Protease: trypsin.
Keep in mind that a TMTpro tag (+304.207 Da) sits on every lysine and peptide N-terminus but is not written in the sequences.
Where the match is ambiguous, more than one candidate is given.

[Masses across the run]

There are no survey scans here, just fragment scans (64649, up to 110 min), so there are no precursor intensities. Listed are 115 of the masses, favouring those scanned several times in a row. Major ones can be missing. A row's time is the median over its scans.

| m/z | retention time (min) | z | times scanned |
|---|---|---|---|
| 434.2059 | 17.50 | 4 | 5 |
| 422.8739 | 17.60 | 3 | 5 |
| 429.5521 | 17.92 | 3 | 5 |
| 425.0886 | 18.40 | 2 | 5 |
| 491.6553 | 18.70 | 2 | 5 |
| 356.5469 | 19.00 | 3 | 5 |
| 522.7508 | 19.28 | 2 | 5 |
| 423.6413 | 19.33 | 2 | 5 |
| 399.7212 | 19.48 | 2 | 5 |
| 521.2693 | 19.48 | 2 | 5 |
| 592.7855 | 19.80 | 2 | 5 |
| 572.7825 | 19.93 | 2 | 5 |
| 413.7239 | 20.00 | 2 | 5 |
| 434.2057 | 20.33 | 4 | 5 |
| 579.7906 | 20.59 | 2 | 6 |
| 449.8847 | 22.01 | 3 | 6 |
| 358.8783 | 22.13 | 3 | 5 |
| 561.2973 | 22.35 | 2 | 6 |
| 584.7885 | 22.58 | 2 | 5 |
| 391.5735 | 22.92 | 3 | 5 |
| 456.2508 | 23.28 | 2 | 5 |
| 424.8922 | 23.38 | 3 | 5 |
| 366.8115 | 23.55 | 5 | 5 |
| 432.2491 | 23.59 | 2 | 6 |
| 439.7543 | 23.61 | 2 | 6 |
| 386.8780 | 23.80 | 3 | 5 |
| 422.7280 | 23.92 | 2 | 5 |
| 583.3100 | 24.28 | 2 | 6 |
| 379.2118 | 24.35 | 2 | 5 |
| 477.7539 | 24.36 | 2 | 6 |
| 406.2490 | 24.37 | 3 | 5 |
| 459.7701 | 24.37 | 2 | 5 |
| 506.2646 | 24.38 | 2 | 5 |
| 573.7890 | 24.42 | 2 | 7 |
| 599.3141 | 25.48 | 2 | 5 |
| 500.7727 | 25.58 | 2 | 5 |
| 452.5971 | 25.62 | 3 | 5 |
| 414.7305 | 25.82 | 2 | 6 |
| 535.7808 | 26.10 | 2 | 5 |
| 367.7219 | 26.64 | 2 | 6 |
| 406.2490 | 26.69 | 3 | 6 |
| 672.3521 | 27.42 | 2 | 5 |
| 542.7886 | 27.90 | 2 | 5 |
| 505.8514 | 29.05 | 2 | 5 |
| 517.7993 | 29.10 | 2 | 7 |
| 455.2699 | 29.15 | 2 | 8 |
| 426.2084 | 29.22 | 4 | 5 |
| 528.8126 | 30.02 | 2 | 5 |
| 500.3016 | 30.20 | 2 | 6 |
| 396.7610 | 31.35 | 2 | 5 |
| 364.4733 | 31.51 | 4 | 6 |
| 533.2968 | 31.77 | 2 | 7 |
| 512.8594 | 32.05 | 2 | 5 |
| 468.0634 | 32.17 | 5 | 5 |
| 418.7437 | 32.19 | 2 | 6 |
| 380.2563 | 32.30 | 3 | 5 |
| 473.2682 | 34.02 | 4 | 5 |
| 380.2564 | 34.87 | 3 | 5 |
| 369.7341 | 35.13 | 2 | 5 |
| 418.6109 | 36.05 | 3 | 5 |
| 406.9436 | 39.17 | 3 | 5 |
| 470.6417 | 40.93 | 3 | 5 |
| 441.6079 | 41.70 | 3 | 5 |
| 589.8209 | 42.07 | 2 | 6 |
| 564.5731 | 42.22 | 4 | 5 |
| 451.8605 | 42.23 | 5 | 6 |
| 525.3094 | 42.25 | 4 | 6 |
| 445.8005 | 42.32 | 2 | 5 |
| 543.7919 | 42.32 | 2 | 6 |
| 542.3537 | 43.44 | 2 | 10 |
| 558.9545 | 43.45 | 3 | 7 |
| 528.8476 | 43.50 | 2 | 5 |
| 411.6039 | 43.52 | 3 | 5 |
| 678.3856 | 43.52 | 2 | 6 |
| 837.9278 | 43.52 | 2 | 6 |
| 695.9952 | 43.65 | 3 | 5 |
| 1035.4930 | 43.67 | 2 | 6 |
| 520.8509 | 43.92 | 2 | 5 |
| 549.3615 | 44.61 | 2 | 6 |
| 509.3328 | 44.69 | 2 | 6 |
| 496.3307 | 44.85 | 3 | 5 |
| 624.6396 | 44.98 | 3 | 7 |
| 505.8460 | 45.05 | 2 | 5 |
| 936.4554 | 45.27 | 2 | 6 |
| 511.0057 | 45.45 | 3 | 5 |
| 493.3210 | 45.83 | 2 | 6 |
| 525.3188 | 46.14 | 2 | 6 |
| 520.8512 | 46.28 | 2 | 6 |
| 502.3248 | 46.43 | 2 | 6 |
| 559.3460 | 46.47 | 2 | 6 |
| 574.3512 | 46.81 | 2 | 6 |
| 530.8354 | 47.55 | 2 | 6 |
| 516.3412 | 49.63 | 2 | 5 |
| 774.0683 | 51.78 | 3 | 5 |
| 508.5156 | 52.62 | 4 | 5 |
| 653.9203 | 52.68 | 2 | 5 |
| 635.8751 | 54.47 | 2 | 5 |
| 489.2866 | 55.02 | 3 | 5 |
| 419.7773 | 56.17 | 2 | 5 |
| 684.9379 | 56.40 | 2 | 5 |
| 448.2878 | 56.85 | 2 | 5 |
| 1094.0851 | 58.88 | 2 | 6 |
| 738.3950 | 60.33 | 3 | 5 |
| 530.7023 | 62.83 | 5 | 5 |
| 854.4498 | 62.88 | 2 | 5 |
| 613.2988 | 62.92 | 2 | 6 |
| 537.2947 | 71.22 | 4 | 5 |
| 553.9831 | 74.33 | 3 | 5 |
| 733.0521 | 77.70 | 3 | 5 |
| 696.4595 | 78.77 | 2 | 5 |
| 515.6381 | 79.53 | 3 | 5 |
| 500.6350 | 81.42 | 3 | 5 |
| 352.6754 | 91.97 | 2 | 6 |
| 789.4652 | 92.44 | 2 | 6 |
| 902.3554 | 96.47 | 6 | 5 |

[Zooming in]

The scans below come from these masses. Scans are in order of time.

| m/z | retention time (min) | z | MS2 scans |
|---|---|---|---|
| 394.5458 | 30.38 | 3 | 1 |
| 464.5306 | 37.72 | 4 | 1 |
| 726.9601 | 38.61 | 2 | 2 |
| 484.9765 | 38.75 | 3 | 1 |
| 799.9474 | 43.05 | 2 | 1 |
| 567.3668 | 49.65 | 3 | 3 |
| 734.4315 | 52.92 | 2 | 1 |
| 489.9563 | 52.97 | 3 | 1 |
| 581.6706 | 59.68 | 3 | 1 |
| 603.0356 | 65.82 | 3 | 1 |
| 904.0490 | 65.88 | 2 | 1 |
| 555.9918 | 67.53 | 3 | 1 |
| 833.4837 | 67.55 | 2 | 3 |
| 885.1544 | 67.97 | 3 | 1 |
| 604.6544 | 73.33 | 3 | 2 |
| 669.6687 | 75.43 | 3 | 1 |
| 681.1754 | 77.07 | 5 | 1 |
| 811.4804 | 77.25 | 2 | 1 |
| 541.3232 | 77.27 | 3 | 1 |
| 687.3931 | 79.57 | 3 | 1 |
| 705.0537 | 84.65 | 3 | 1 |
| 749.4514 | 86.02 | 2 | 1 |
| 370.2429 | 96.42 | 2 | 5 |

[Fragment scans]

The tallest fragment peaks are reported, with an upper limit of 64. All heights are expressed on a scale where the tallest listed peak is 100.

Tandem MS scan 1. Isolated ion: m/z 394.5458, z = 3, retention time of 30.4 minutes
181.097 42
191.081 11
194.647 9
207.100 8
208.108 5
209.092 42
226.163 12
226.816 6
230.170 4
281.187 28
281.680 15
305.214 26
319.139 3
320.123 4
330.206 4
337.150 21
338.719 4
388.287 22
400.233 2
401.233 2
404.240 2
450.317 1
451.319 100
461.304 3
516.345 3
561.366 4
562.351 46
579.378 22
Ions assigned: no assignments
Best candidate: unidentified

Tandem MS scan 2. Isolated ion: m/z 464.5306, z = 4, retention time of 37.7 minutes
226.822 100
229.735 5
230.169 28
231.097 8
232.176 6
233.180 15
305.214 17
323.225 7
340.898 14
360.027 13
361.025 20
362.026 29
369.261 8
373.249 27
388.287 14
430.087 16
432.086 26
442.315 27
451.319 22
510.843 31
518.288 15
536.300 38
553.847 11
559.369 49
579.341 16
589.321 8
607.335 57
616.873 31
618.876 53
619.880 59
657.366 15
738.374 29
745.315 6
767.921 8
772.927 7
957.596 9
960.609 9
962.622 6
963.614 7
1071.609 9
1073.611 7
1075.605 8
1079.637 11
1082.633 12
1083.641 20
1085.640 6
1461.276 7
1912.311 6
Ions assigned: 451.319 [y1] | 442.315 [y2++] | 510.843 [y3++] | 340.898 [y3+++] | 559.369 [y4++] | 373.249 [y4+++] | 536.300 [b3] | 607.335 [b4] | 738.374 [b5] | 518.288 [b3-H2O] | 589.321 [b4-H2O] | 579.341 [a4] | 305.214 [whole tag]
Best candidate: GSSAMPHKK
Reliability: 0.95
Alternative assignments: none

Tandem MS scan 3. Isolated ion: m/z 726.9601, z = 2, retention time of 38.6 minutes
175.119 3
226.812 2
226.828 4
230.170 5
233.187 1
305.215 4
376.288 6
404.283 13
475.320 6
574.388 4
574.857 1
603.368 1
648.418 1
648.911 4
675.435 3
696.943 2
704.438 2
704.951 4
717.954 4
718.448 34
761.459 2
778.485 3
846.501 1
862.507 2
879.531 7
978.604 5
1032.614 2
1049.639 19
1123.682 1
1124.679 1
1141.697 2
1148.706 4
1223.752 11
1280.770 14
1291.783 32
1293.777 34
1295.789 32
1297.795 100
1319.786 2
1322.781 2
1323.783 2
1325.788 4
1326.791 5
Ions assigned: 175.119 [y1] | 778.485 [y4] | 879.531 [y5] | 978.604 [y6] | 1049.639 [y7] | 404.283 [b1] | 475.320 [b2] | 574.388 [b3] | 675.435 [b4] | 846.501 [b6] | 704.438 [y3-NH3] | 761.459 [y4-NH3] | 862.507 [y5-NH3] | 1032.614 [y7-NH3] | 376.288 [a1] | 717.954 [prec-H2O++] | 718.448 [prec-NH3++] | 305.215 [whole tag]
Best candidate: VAVTGNKR
Reliability: 0.99
Alternative assignments: none

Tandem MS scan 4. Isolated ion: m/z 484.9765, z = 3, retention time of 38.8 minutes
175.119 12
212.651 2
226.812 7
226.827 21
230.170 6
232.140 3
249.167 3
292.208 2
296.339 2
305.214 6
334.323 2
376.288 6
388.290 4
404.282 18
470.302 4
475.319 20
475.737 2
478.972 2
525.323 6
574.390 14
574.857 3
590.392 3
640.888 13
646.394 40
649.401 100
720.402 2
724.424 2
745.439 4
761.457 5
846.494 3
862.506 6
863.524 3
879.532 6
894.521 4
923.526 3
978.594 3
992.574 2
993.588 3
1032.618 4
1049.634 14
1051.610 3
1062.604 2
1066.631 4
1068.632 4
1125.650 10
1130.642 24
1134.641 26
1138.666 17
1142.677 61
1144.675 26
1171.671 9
The same neutral mass as scan 3, in a different charge state and at about the same time. Recurring here: scan 3's b1, b2, b3, b6, y1, y5, y6 and y7.
Ions assigned: 175.119 [y1] | 879.532 [y5] | 978.594 [y6] | 1049.634 [y7] | 525.323 [y7++] | 404.282 [b1] | 475.319 [b2] | 574.390 [b3] | 846.494 [b6] | 590.392 [y2-NH3] | 761.457 [y4-NH3] | 862.506 [y5-NH3] | 1032.618 [y7-NH3] | 376.288 [a1] | 478.972 [prec-H2O+++] | 305.214 [whole tag]
Best candidate: VAVTGNKR
Reliability: 0.99
Alternative assignments: none

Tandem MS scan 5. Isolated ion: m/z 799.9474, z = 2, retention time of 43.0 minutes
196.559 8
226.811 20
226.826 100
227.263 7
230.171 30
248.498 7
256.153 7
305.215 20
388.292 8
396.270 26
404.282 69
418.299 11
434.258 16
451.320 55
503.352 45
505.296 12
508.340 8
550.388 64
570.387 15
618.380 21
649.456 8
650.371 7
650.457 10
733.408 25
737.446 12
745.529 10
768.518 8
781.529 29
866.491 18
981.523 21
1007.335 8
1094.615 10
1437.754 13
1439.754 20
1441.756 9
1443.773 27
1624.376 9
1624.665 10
Ions assigned: 451.320 [y1] | 737.446 [y4] | 866.491 [y5] | 981.523 [y6] | 1094.615 [y7] | 434.258 [b1] | 505.296 [b2] | 618.380 [b3] | 733.408 [b4] | 305.215 [whole tag]
Best candidate: EALN[Deamidated]EQASK
Reliability: 0.99
Alternative assignments: none

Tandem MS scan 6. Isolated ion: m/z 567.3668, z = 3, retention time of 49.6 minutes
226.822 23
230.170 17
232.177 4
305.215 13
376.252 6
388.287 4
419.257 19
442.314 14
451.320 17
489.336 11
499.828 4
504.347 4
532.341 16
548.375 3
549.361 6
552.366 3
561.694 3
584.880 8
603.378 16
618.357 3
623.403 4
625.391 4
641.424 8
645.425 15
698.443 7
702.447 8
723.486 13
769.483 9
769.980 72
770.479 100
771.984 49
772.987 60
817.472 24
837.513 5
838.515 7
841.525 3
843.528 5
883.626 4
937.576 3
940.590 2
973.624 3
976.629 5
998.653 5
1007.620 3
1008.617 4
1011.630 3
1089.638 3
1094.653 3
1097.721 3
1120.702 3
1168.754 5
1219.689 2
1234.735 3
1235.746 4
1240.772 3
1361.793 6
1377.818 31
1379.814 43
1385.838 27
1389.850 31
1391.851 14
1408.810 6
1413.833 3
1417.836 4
Ions assigned: 451.320 [y1] | 883.626 [y2] | 442.314 [y2++] | 998.653 [y3] | 499.828 [y3++] | 1097.721 [y4] | 549.361 [y4++] | 1168.754 [y5] | 584.880 [y5++] | 641.424 [y6++] | 419.257 [b1] | 532.341 [b2] | 603.378 [b3] | 702.447 [b4] | 817.472 [b5] | 625.391 [b6++] | 504.347 [a2] | 561.694 [prec-NH3+++] | 305.215 [whole tag]
Best candidate: NLAVDKK
Reliability: 0.99
Alternative assignments: none

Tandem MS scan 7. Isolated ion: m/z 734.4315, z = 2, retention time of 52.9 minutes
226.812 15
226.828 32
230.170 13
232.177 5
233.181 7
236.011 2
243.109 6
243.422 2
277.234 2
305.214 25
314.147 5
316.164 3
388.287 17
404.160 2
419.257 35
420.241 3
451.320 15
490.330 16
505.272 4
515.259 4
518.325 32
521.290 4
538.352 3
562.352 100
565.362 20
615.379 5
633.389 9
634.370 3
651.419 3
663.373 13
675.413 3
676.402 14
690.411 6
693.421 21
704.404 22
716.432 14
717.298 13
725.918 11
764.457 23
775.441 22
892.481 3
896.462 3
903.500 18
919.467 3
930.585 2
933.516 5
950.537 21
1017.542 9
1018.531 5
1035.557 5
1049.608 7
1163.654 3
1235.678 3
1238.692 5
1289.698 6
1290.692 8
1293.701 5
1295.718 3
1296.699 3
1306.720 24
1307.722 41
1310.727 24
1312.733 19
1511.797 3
Ions assigned: 451.320 [y1] | 565.362 [y2] | 693.421 [y3] | 764.457 [y4] | 950.537 [y5] | 1049.608 [y6] | 419.257 [b1] | 518.325 [b2] | 704.404 [b3] | 775.441 [b4] | 903.500 [b5] | 1017.542 [b6] | 675.413 [y3-H2O] | 933.516 [y5-NH3] | 490.330 [a2] | 725.918 [prec-NH3++] | 314.147 [internal-AQN] | 305.214 [whole tag]
Best candidate: NVWAQNK
Reliability: 0.99
Alternative assignments: none

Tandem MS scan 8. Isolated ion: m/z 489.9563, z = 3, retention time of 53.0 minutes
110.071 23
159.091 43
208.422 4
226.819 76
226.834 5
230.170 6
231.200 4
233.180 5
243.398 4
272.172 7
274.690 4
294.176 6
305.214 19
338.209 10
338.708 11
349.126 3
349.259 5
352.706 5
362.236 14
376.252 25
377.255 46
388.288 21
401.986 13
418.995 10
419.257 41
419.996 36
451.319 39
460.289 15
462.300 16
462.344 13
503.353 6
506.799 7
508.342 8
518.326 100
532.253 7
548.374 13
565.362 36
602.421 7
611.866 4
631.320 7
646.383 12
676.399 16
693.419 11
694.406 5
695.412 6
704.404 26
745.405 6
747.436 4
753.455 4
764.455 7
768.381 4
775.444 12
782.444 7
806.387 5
The same neutral mass as scan 7, at another charge and at about the same time. Recurring here: scan 7's b1, b2, b3, b4, y1, y2, y3 and y4.
Ions assigned: 451.319 [y1] | 565.362 [y2] | 693.419 [y3] | 764.455 [y4] | 419.257 [b1] | 518.326 [b2] | 704.404 [b3] | 775.444 [b4] | 747.436 [y4-NH3] | 159.091 [Imm-W] | 305.214 [whole tag]
Best candidate: NVWAQNK
Reliability: 0.99
Alternative assignments: none

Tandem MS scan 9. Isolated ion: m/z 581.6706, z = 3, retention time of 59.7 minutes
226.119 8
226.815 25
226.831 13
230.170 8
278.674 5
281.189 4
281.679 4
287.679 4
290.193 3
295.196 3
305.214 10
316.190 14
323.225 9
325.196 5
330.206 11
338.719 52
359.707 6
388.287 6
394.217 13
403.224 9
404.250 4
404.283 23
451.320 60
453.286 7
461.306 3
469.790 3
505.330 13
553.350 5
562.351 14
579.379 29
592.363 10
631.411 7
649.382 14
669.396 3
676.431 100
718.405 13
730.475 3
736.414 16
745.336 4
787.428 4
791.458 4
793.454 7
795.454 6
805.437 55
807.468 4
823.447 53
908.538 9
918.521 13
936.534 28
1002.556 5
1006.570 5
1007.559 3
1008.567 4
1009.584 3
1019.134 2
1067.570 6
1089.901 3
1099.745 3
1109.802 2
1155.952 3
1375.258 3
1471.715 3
Ions assigned: 451.320 [y1] | 579.379 [y2] | 290.193 [y2++] | 676.431 [y3] | 338.719 [y3++] | 807.468 [y4] | 404.283 [b1] | 505.330 [b2] | 592.363 [b3] | 649.382 [b4] | 736.414 [b5] | 823.447 [b6] | 936.534 [b7] | 1067.570 [b8] | 562.351 [y2-NH3] | 281.679 [y2-NH3++] | 330.206 [y3-NH3++] | 718.405 [b5-H2O] | 805.437 [b6-H2O] | 918.521 [b7-H2O] | 795.454 [a6] | 908.538 [a7] | 226.119 [internal-PQ] | 305.214 [whole tag]
Best candidate: VTSGSSLMPQK
Reliability: 0.99
Alternative assignments: none

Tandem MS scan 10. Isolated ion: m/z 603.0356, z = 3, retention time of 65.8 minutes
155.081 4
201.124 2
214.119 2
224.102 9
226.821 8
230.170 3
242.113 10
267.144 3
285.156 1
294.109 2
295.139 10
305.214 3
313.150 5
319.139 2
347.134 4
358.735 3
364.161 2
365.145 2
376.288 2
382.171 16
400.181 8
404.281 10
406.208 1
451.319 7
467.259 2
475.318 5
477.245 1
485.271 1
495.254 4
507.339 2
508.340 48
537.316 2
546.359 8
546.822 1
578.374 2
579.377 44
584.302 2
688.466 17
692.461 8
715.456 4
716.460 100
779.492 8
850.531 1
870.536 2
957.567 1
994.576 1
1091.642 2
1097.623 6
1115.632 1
Ions assigned: 451.319 [y1] | 508.340 [y2] | 579.377 [y3] | 692.461 [y4] | 779.492 [y5] | 850.531 [y6] | 994.576 [y8] | 1091.642 [y9] | 404.281 [b1] | 475.318 [b2] | 546.359 [b3] | 716.460 [b5] | 870.536 [b7] | 957.567 [b8] | 1115.632 [b10] | 537.316 [y9-H2O++] | 1097.623 [b10-H2O] | 376.288 [a1] | 688.466 [a5] | 155.081 [internal-PG] | 201.124 [internal-SL] | 224.102 [internal-PGS-H2O] | 242.113 [internal-PGS] | 313.150 [internal-PGSA] | 400.181 [internal-PGSAS] | 305.214 [whole tag]
Best candidate: VAAGIPGSASLAGK
Reliability: 0.99
Alternative assignments: none

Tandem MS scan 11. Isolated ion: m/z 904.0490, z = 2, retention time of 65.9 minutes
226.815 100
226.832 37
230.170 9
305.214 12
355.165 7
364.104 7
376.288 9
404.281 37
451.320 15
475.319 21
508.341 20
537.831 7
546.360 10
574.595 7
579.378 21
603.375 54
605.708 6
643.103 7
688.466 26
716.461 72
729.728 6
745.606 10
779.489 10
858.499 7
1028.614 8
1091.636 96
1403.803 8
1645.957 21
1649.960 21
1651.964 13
Same neutral mass as scan 10, in a different charge state and at about the same time. The peaks in common include scan 10's b2, b3, b5, y1, y2, y3, y5 and y9.
Ions assigned: 451.320 [y1] | 508.341 [y2] | 579.378 [y3] | 779.489 [y5] | 1091.636 [y9] | 1403.803 [y13] | 404.281 [b1] | 475.319 [b2] | 546.360 [b3] | 603.375 [b4] | 716.461 [b5] | 1028.614 [b9] | 376.288 [a1] | 688.466 [a5] | 305.214 [whole tag]
Best candidate: VAAGIPGSASLAGK
Reliability: 0.99
Alternative assignments: none

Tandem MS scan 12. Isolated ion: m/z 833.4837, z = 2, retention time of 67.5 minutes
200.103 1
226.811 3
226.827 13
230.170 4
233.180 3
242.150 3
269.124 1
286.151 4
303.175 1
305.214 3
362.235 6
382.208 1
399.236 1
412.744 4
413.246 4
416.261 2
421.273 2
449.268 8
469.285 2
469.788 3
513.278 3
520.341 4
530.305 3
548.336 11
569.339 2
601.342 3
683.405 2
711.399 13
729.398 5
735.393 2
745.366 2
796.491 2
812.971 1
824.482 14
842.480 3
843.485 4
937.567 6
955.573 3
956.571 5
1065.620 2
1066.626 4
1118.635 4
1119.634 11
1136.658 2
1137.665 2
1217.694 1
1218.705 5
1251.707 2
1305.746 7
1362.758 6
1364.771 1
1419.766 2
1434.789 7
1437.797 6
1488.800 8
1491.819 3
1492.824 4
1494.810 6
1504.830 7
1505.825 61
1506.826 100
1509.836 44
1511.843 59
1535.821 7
Ions assigned: 303.175 [y2] | 416.261 [y3] | 530.305 [y4] | 601.342 [y5] | 729.398 [y6] | 842.480 [y7] | 955.573 [y8] | 1118.635 [y9] | 1217.694 [y10] | 362.235 [b1] | 449.268 [b2] | 548.336 [b3] | 711.399 [b4] | 824.482 [b5] | 937.567 [b6] | 1065.620 [b7] | 1136.658 [b8] | 286.151 [y2-NH3] | 399.236 [y3-NH3] | 513.278 [y4-NH3] | 1119.634 [b8-NH3] | 421.273 [a2] | 520.341 [a3] | 683.405 [a4] | 796.491 [a5] | 305.214 [whole tag]
Best candidate: GSVYLLQANIQR
Reliability: 0.99
Alternative assignments: none

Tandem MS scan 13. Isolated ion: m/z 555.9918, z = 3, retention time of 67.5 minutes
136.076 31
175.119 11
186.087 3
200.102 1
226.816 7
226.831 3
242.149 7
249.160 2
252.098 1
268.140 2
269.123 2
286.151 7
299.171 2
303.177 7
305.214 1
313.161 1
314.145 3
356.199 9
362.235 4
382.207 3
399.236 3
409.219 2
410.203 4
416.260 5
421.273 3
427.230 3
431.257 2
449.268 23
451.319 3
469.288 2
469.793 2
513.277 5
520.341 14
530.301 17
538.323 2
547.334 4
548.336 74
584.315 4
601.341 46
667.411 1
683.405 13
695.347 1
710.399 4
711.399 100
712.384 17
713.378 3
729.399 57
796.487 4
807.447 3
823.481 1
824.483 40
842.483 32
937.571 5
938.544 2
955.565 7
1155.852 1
Same neutral mass as scan 12, in a different charge state and at about the same time. Shared peaks include scan 12's b6, y2, y3, y4, y5, y6, y7 and y8.
Ions assigned: 175.119 [y1] | 303.177 [y2] | 416.260 [y3] | 530.301 [y4] | 601.341 [y5] | 729.399 [y6] | 842.483 [y7] | 955.565 [y8] | 362.235 [b1] | 449.268 [b2] | 548.336 [b3] | 711.399 [b4] | 824.483 [b5] | 937.571 [b6] | 286.151 [y2-NH3] | 399.236 [y3-NH3] | 513.277 [y4-NH3] | 584.315 [y5-NH3] | 938.544 [y8-NH3] | 431.257 [b2-H2O] | 421.273 [a2] | 520.341 [a3] | 683.405 [a4] | 796.487 [a5] | 186.087 [internal-AN] | 200.102 [internal-QA] | 242.149 [internal-LQ] | 299.171 [internal-ANI] | 314.145 [internal-QAN] | 427.230 [internal-LQAN] | 136.076 [Imm-Y] | 305.214 [whole tag]
Best candidate: GSVYLLQANIQR
Reliability: 0.99
Alternative assignments: none

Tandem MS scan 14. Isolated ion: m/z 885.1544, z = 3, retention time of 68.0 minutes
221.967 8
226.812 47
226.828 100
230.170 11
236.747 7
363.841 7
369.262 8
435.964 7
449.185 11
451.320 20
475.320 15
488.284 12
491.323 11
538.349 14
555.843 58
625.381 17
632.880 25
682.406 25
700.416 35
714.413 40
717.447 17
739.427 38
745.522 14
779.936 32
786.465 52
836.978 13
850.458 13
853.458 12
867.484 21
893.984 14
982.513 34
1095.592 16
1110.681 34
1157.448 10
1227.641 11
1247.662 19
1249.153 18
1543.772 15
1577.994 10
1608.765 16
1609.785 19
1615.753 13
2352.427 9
Ions assigned: 451.320 [y1] | 538.349 [y2] | 625.381 [y3] | 682.406 [y4] | 739.427 [y5] | 867.484 [y6] | 982.513 [y7] | 1095.592 [y8] | 1543.772 [y12] | 369.262 [b1++] | 491.323 [b3++] | 1110.681 [b4] | 555.843 [b4++] | 632.880 [b6++] | 714.413 [b7++] | 779.936 [b8++] | 893.984 [b10++] | 850.458 [y6-NH3] | 449.185 [internal-PGYM]
Best candidate: KMLEPGYMIDQGGSSK
Reliability: 0.99
Alternative assignments: none

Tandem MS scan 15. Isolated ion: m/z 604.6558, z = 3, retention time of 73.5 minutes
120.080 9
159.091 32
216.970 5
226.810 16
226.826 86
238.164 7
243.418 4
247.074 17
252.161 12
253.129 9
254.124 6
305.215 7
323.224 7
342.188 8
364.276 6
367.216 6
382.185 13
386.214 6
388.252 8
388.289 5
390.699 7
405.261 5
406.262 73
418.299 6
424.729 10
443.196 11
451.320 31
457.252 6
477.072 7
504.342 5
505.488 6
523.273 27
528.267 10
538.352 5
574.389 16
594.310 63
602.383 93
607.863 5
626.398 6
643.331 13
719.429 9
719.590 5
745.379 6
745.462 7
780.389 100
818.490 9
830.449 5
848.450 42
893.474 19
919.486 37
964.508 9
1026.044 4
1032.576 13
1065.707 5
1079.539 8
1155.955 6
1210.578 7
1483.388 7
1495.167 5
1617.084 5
Ions assigned: 253.129 [y2] | 523.273 [y4] | 594.310 [y5] | 780.389 [y6] | 390.699 [y6++] | 893.474 [y7] | 964.508 [y8] | 1079.539 [y9] | 1210.578 [y10] | 406.262 [b1] | 602.383 [b3] | 848.450 [b5] | 919.486 [b6] | 1032.576 [b7] | 382.185 [y6-NH3++] | 574.389 [a3] | 247.074 [internal-MD] | 342.188 [internal-ANR] | 443.196 [internal-PVMD] | 528.267 [internal-WANR] | 159.091 [Imm-W] | 305.215 [whole tag]
Best candidate: TPVMDALWANRPH
Reliability: 0.99
Alternative assignments: none

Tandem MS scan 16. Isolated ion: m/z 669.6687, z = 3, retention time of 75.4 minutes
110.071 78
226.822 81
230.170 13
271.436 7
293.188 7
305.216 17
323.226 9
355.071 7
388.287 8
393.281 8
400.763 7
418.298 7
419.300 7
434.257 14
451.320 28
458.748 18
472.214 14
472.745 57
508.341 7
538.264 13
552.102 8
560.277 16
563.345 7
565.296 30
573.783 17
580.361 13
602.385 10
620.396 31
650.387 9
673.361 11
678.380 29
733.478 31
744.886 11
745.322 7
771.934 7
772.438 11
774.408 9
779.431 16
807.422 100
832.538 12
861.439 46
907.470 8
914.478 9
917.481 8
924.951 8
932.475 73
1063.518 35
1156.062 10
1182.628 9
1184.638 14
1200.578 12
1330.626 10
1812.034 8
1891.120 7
Ions assigned: 560.277 [y5] | 673.361 [y6] | 774.408 [y7] | 861.439 [y8] | 932.475 [y9] | 1063.518 [y10] | 1200.578 [y11] | 434.257 [b1] | 565.296 [b2] | 678.380 [b3] | 807.422 [b4] | 472.745 [b5++] | 538.264 [b6++] | 573.783 [b7++] | 472.214 [y4-NH3] | 650.387 [a3] | 779.431 [a4] | 110.071 [Imm-H] | 305.216 [whole tag]
Best candidate: EMLEHMASTLAQGER
Reliability: 0.99
Alternative assignments: none

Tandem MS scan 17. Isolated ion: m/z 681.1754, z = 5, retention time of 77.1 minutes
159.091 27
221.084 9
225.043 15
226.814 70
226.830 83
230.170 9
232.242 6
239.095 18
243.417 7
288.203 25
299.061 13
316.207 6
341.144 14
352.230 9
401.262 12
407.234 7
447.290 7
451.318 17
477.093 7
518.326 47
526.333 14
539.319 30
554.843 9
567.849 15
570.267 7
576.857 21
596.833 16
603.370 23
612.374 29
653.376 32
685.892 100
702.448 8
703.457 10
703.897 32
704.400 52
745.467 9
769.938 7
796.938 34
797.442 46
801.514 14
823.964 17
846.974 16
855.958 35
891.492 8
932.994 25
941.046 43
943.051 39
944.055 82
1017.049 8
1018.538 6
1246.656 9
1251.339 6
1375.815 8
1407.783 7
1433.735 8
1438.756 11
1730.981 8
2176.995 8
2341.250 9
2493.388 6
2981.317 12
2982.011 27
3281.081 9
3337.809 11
Ions assigned: 288.203 [y2] | 539.319 [y6++] | 596.833 [y7++] | 653.376 [y8++] | 703.897 [y9++] | 796.938 [y10++] | 447.290 [b2] | 518.326 [b3] | 702.448 [b5] | 801.514 [b6] | 526.333 [b8++] | 576.857 [b9++] | 612.374 [b10++] | 685.892 [b11++] | 769.938 [b13++] | 855.958 [b15++] | 567.849 [b9-H2O++] | 603.370 [b10-H2O++] | 341.144 [internal-PAGD] | 159.091 [Imm-W] | 704.400 [y9++ 13C] | 797.442 [y10++ 13C]
Best candidate: AAAIAVIHTAM[Oxidation]PAGDVWTIDQNKDLR
Reliability: 0.99
Alternative assignments: none

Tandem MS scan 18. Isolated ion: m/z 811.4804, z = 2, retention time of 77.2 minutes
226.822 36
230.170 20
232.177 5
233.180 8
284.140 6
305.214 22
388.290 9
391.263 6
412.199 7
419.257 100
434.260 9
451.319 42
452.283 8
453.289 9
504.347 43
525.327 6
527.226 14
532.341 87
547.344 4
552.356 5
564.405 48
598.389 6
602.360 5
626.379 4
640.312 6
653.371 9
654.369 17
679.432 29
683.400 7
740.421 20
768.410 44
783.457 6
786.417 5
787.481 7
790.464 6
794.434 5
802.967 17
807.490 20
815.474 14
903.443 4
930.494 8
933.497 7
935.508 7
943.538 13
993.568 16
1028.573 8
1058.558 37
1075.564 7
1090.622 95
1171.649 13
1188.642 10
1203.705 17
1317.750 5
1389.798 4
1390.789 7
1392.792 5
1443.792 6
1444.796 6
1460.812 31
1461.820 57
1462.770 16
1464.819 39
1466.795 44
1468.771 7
Ions assigned: 451.319 [y1] | 564.405 [y2] | 679.432 [y3] | 807.490 [y4] | 993.568 [y5] | 1090.622 [y6] | 1203.705 [y7] | 602.360 [y7++] | 419.257 [b1] | 532.341 [b2] | 815.474 [b4] | 943.538 [b5] | 1058.558 [b6] | 1171.649 [b7] | 790.464 [y4-NH3] | 391.263 [a1] | 504.347 [a2] | 787.481 [a4] | 802.967 [prec-NH3++] | 284.140 [internal-PW] | 412.199 [internal-PWQ] | 527.226 [internal-PWQD] | 640.312 [internal-PWQDL] | 305.214 [whole tag]
Best candidate: NLPWQDLK
Reliability: 0.99
Alternative assignments: none

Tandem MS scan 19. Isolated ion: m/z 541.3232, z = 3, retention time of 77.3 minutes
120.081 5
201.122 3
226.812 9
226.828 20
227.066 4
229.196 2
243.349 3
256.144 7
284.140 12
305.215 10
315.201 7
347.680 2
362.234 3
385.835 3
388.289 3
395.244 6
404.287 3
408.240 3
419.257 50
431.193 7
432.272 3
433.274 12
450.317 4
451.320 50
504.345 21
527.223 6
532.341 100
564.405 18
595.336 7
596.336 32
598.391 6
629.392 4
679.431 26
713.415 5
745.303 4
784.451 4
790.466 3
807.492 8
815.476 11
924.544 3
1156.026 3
The same neutral mass as scan 18, at another charge and at about the same time. Recurring here: that scan's b1, b2, b4, y1, y2, y3 and y4.
Ions assigned: 451.320 [y1] | 564.405 [y2] | 679.431 [y3] | 807.492 [y4] | 419.257 [b1] | 532.341 [b2] | 629.392 [b3] | 815.476 [b4] | 790.466 [y4-NH3] | 395.244 [y4-H2O++] | 504.345 [a2] | 256.144 [internal-PW-CO] | 284.140 [internal-PW] | 527.223 [internal-PWQD] | 305.215 [whole tag]
Best candidate: NLPWQDLK
Reliability: 0.99
Alternative assignments: none

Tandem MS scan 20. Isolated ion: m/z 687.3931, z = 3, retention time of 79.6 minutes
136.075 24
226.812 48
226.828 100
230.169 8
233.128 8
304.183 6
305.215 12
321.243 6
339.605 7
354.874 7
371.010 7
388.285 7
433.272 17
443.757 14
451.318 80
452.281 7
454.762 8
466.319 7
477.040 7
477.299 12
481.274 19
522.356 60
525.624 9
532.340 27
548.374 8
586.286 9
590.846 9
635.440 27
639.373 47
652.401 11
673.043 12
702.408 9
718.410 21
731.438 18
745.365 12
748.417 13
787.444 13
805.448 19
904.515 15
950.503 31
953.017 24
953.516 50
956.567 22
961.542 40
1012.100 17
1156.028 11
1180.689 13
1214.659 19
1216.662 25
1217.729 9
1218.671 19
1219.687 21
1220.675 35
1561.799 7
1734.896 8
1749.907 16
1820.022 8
Ions assigned: 451.318 [y1] | 522.356 [y2] | 635.440 [y3] | 433.272 [b1] | 532.340 [b2] | 718.410 [b3] | 805.448 [b4] | 904.515 [b5] | 961.542 [b6] | 787.444 [b4-H2O] | 136.075 [Imm-Y] | 305.215 [whole tag]
Best candidate: QVWSVGYATELAK
Reliability: 0.99
Alternative assignments: none

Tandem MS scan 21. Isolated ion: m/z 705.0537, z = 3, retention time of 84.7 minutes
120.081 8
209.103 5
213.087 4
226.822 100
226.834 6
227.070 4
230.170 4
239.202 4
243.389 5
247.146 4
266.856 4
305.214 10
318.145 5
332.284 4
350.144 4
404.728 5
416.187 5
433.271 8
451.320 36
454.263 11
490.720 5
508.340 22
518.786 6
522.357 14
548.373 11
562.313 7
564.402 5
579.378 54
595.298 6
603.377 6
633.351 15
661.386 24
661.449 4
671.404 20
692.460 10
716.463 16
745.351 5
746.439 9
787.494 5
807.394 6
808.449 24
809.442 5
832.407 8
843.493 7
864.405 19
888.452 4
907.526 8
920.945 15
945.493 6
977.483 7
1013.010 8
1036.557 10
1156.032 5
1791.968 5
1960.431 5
Ions assigned: 451.320 [y1] | 508.340 [y2] | 671.404 [y3] | 843.493 [y5] | 661.386 [b3] | 808.449 [b4] | 907.526 [b5] | 1036.557 [b6] | 595.298 [y8-NH3++] | 120.081 [Imm-F] | 305.214 [whole tag]
Best candidate: INEFVEAYTAYGK
Reliability: 0.99
Alternative assignments: none
Probably mixed in: AGEALM[Oxidation]DGPTNPHDILAVLGAK (4+), giving 433.271 [b2] | 522.357 [y2] | 562.313 [b3] | 579.378 [y3] | 633.351 [b4] | 692.460 [y4] | 746.439 [b5]

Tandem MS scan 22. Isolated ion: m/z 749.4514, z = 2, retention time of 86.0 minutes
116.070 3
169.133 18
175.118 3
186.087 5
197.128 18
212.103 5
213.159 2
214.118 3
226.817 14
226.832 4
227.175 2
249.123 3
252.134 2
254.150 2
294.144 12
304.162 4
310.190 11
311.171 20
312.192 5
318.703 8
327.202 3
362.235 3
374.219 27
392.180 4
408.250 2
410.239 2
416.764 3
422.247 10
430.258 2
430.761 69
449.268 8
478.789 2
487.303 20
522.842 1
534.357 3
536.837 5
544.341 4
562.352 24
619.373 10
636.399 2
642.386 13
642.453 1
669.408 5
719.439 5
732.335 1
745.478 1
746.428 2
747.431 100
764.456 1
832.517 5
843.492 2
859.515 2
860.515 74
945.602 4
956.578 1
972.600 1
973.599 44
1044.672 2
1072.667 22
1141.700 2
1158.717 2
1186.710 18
Ions assigned: 116.070 [y1] | 312.192 [y3] | 362.235 [b1] | 449.268 [b2] | 562.352 [b3] | 619.373 [b4] | 747.431 [b5] | 860.515 [b6] | 973.599 [b7] | 1072.667 [b8] | 1186.710 [b9] | 197.128 [y2-H2O] | 544.341 [b3-H2O] | 843.492 [b6-NH3] | 956.578 [b7-NH3] | 534.357 [a3] | 719.439 [a5] | 832.517 [a6] | 945.602 [a7] | 1044.672 [a8] | 1158.717 [a9] | 186.087 [internal-GQ] | 212.103 [internal-NP] | 213.159 [internal-LV] | 214.118 [internal-VN] | 227.175 [internal-LL] | 311.171 [internal-VNP] | 327.202 [internal-LVN] | 410.239 [internal-VNPV]
Best candidate: GSIGQLLVNPVP
Reliability: 0.99
Alternative assignments: none

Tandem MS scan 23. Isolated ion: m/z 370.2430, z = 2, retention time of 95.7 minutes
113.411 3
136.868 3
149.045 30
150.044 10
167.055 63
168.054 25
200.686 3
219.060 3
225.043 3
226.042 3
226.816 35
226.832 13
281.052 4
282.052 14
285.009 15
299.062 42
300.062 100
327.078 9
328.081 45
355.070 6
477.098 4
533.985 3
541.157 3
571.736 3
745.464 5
Ions assigned: no assignments
Best candidate: no confident match

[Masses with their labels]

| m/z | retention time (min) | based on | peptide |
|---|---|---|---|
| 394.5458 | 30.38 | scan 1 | unlabelled |
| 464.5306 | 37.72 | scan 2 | GSSAMPHKK |
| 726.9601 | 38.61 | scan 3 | VAVTGNKR |
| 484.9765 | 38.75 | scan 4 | VAVTGNKR |
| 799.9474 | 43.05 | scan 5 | EALN[Deamidated]EQASK |
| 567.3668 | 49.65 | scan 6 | NLAVDKK |
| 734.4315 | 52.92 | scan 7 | NVWAQNK |
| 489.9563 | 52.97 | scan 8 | NVWAQNK |
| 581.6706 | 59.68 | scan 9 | VTSGSSLMPQK |
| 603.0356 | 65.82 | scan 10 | VAAGIPGSASLAGK |
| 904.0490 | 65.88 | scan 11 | VAAGIPGSASLAGK |
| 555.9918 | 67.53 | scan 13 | GSVYLLQANIQR |
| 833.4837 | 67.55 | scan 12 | GSVYLLQANIQR |
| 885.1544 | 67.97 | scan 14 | KMLEPGYMIDQGGSSK |
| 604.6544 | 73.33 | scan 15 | TPVMDALWANRPH |
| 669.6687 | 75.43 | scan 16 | EMLEHMASTLAQGER |
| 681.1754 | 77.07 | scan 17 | AAAIAVIHTAM[Oxidation]PAGDVWTIDQNKDLR |
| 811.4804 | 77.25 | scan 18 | NLPWQDLK |
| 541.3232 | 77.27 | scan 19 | NLPWQDLK |
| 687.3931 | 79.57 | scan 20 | QVWSVGYATELAK |
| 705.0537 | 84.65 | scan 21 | INEFVEAYTAYGK |
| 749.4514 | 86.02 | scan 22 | GSIGQLLVNPVP |
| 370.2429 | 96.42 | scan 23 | unlabelled |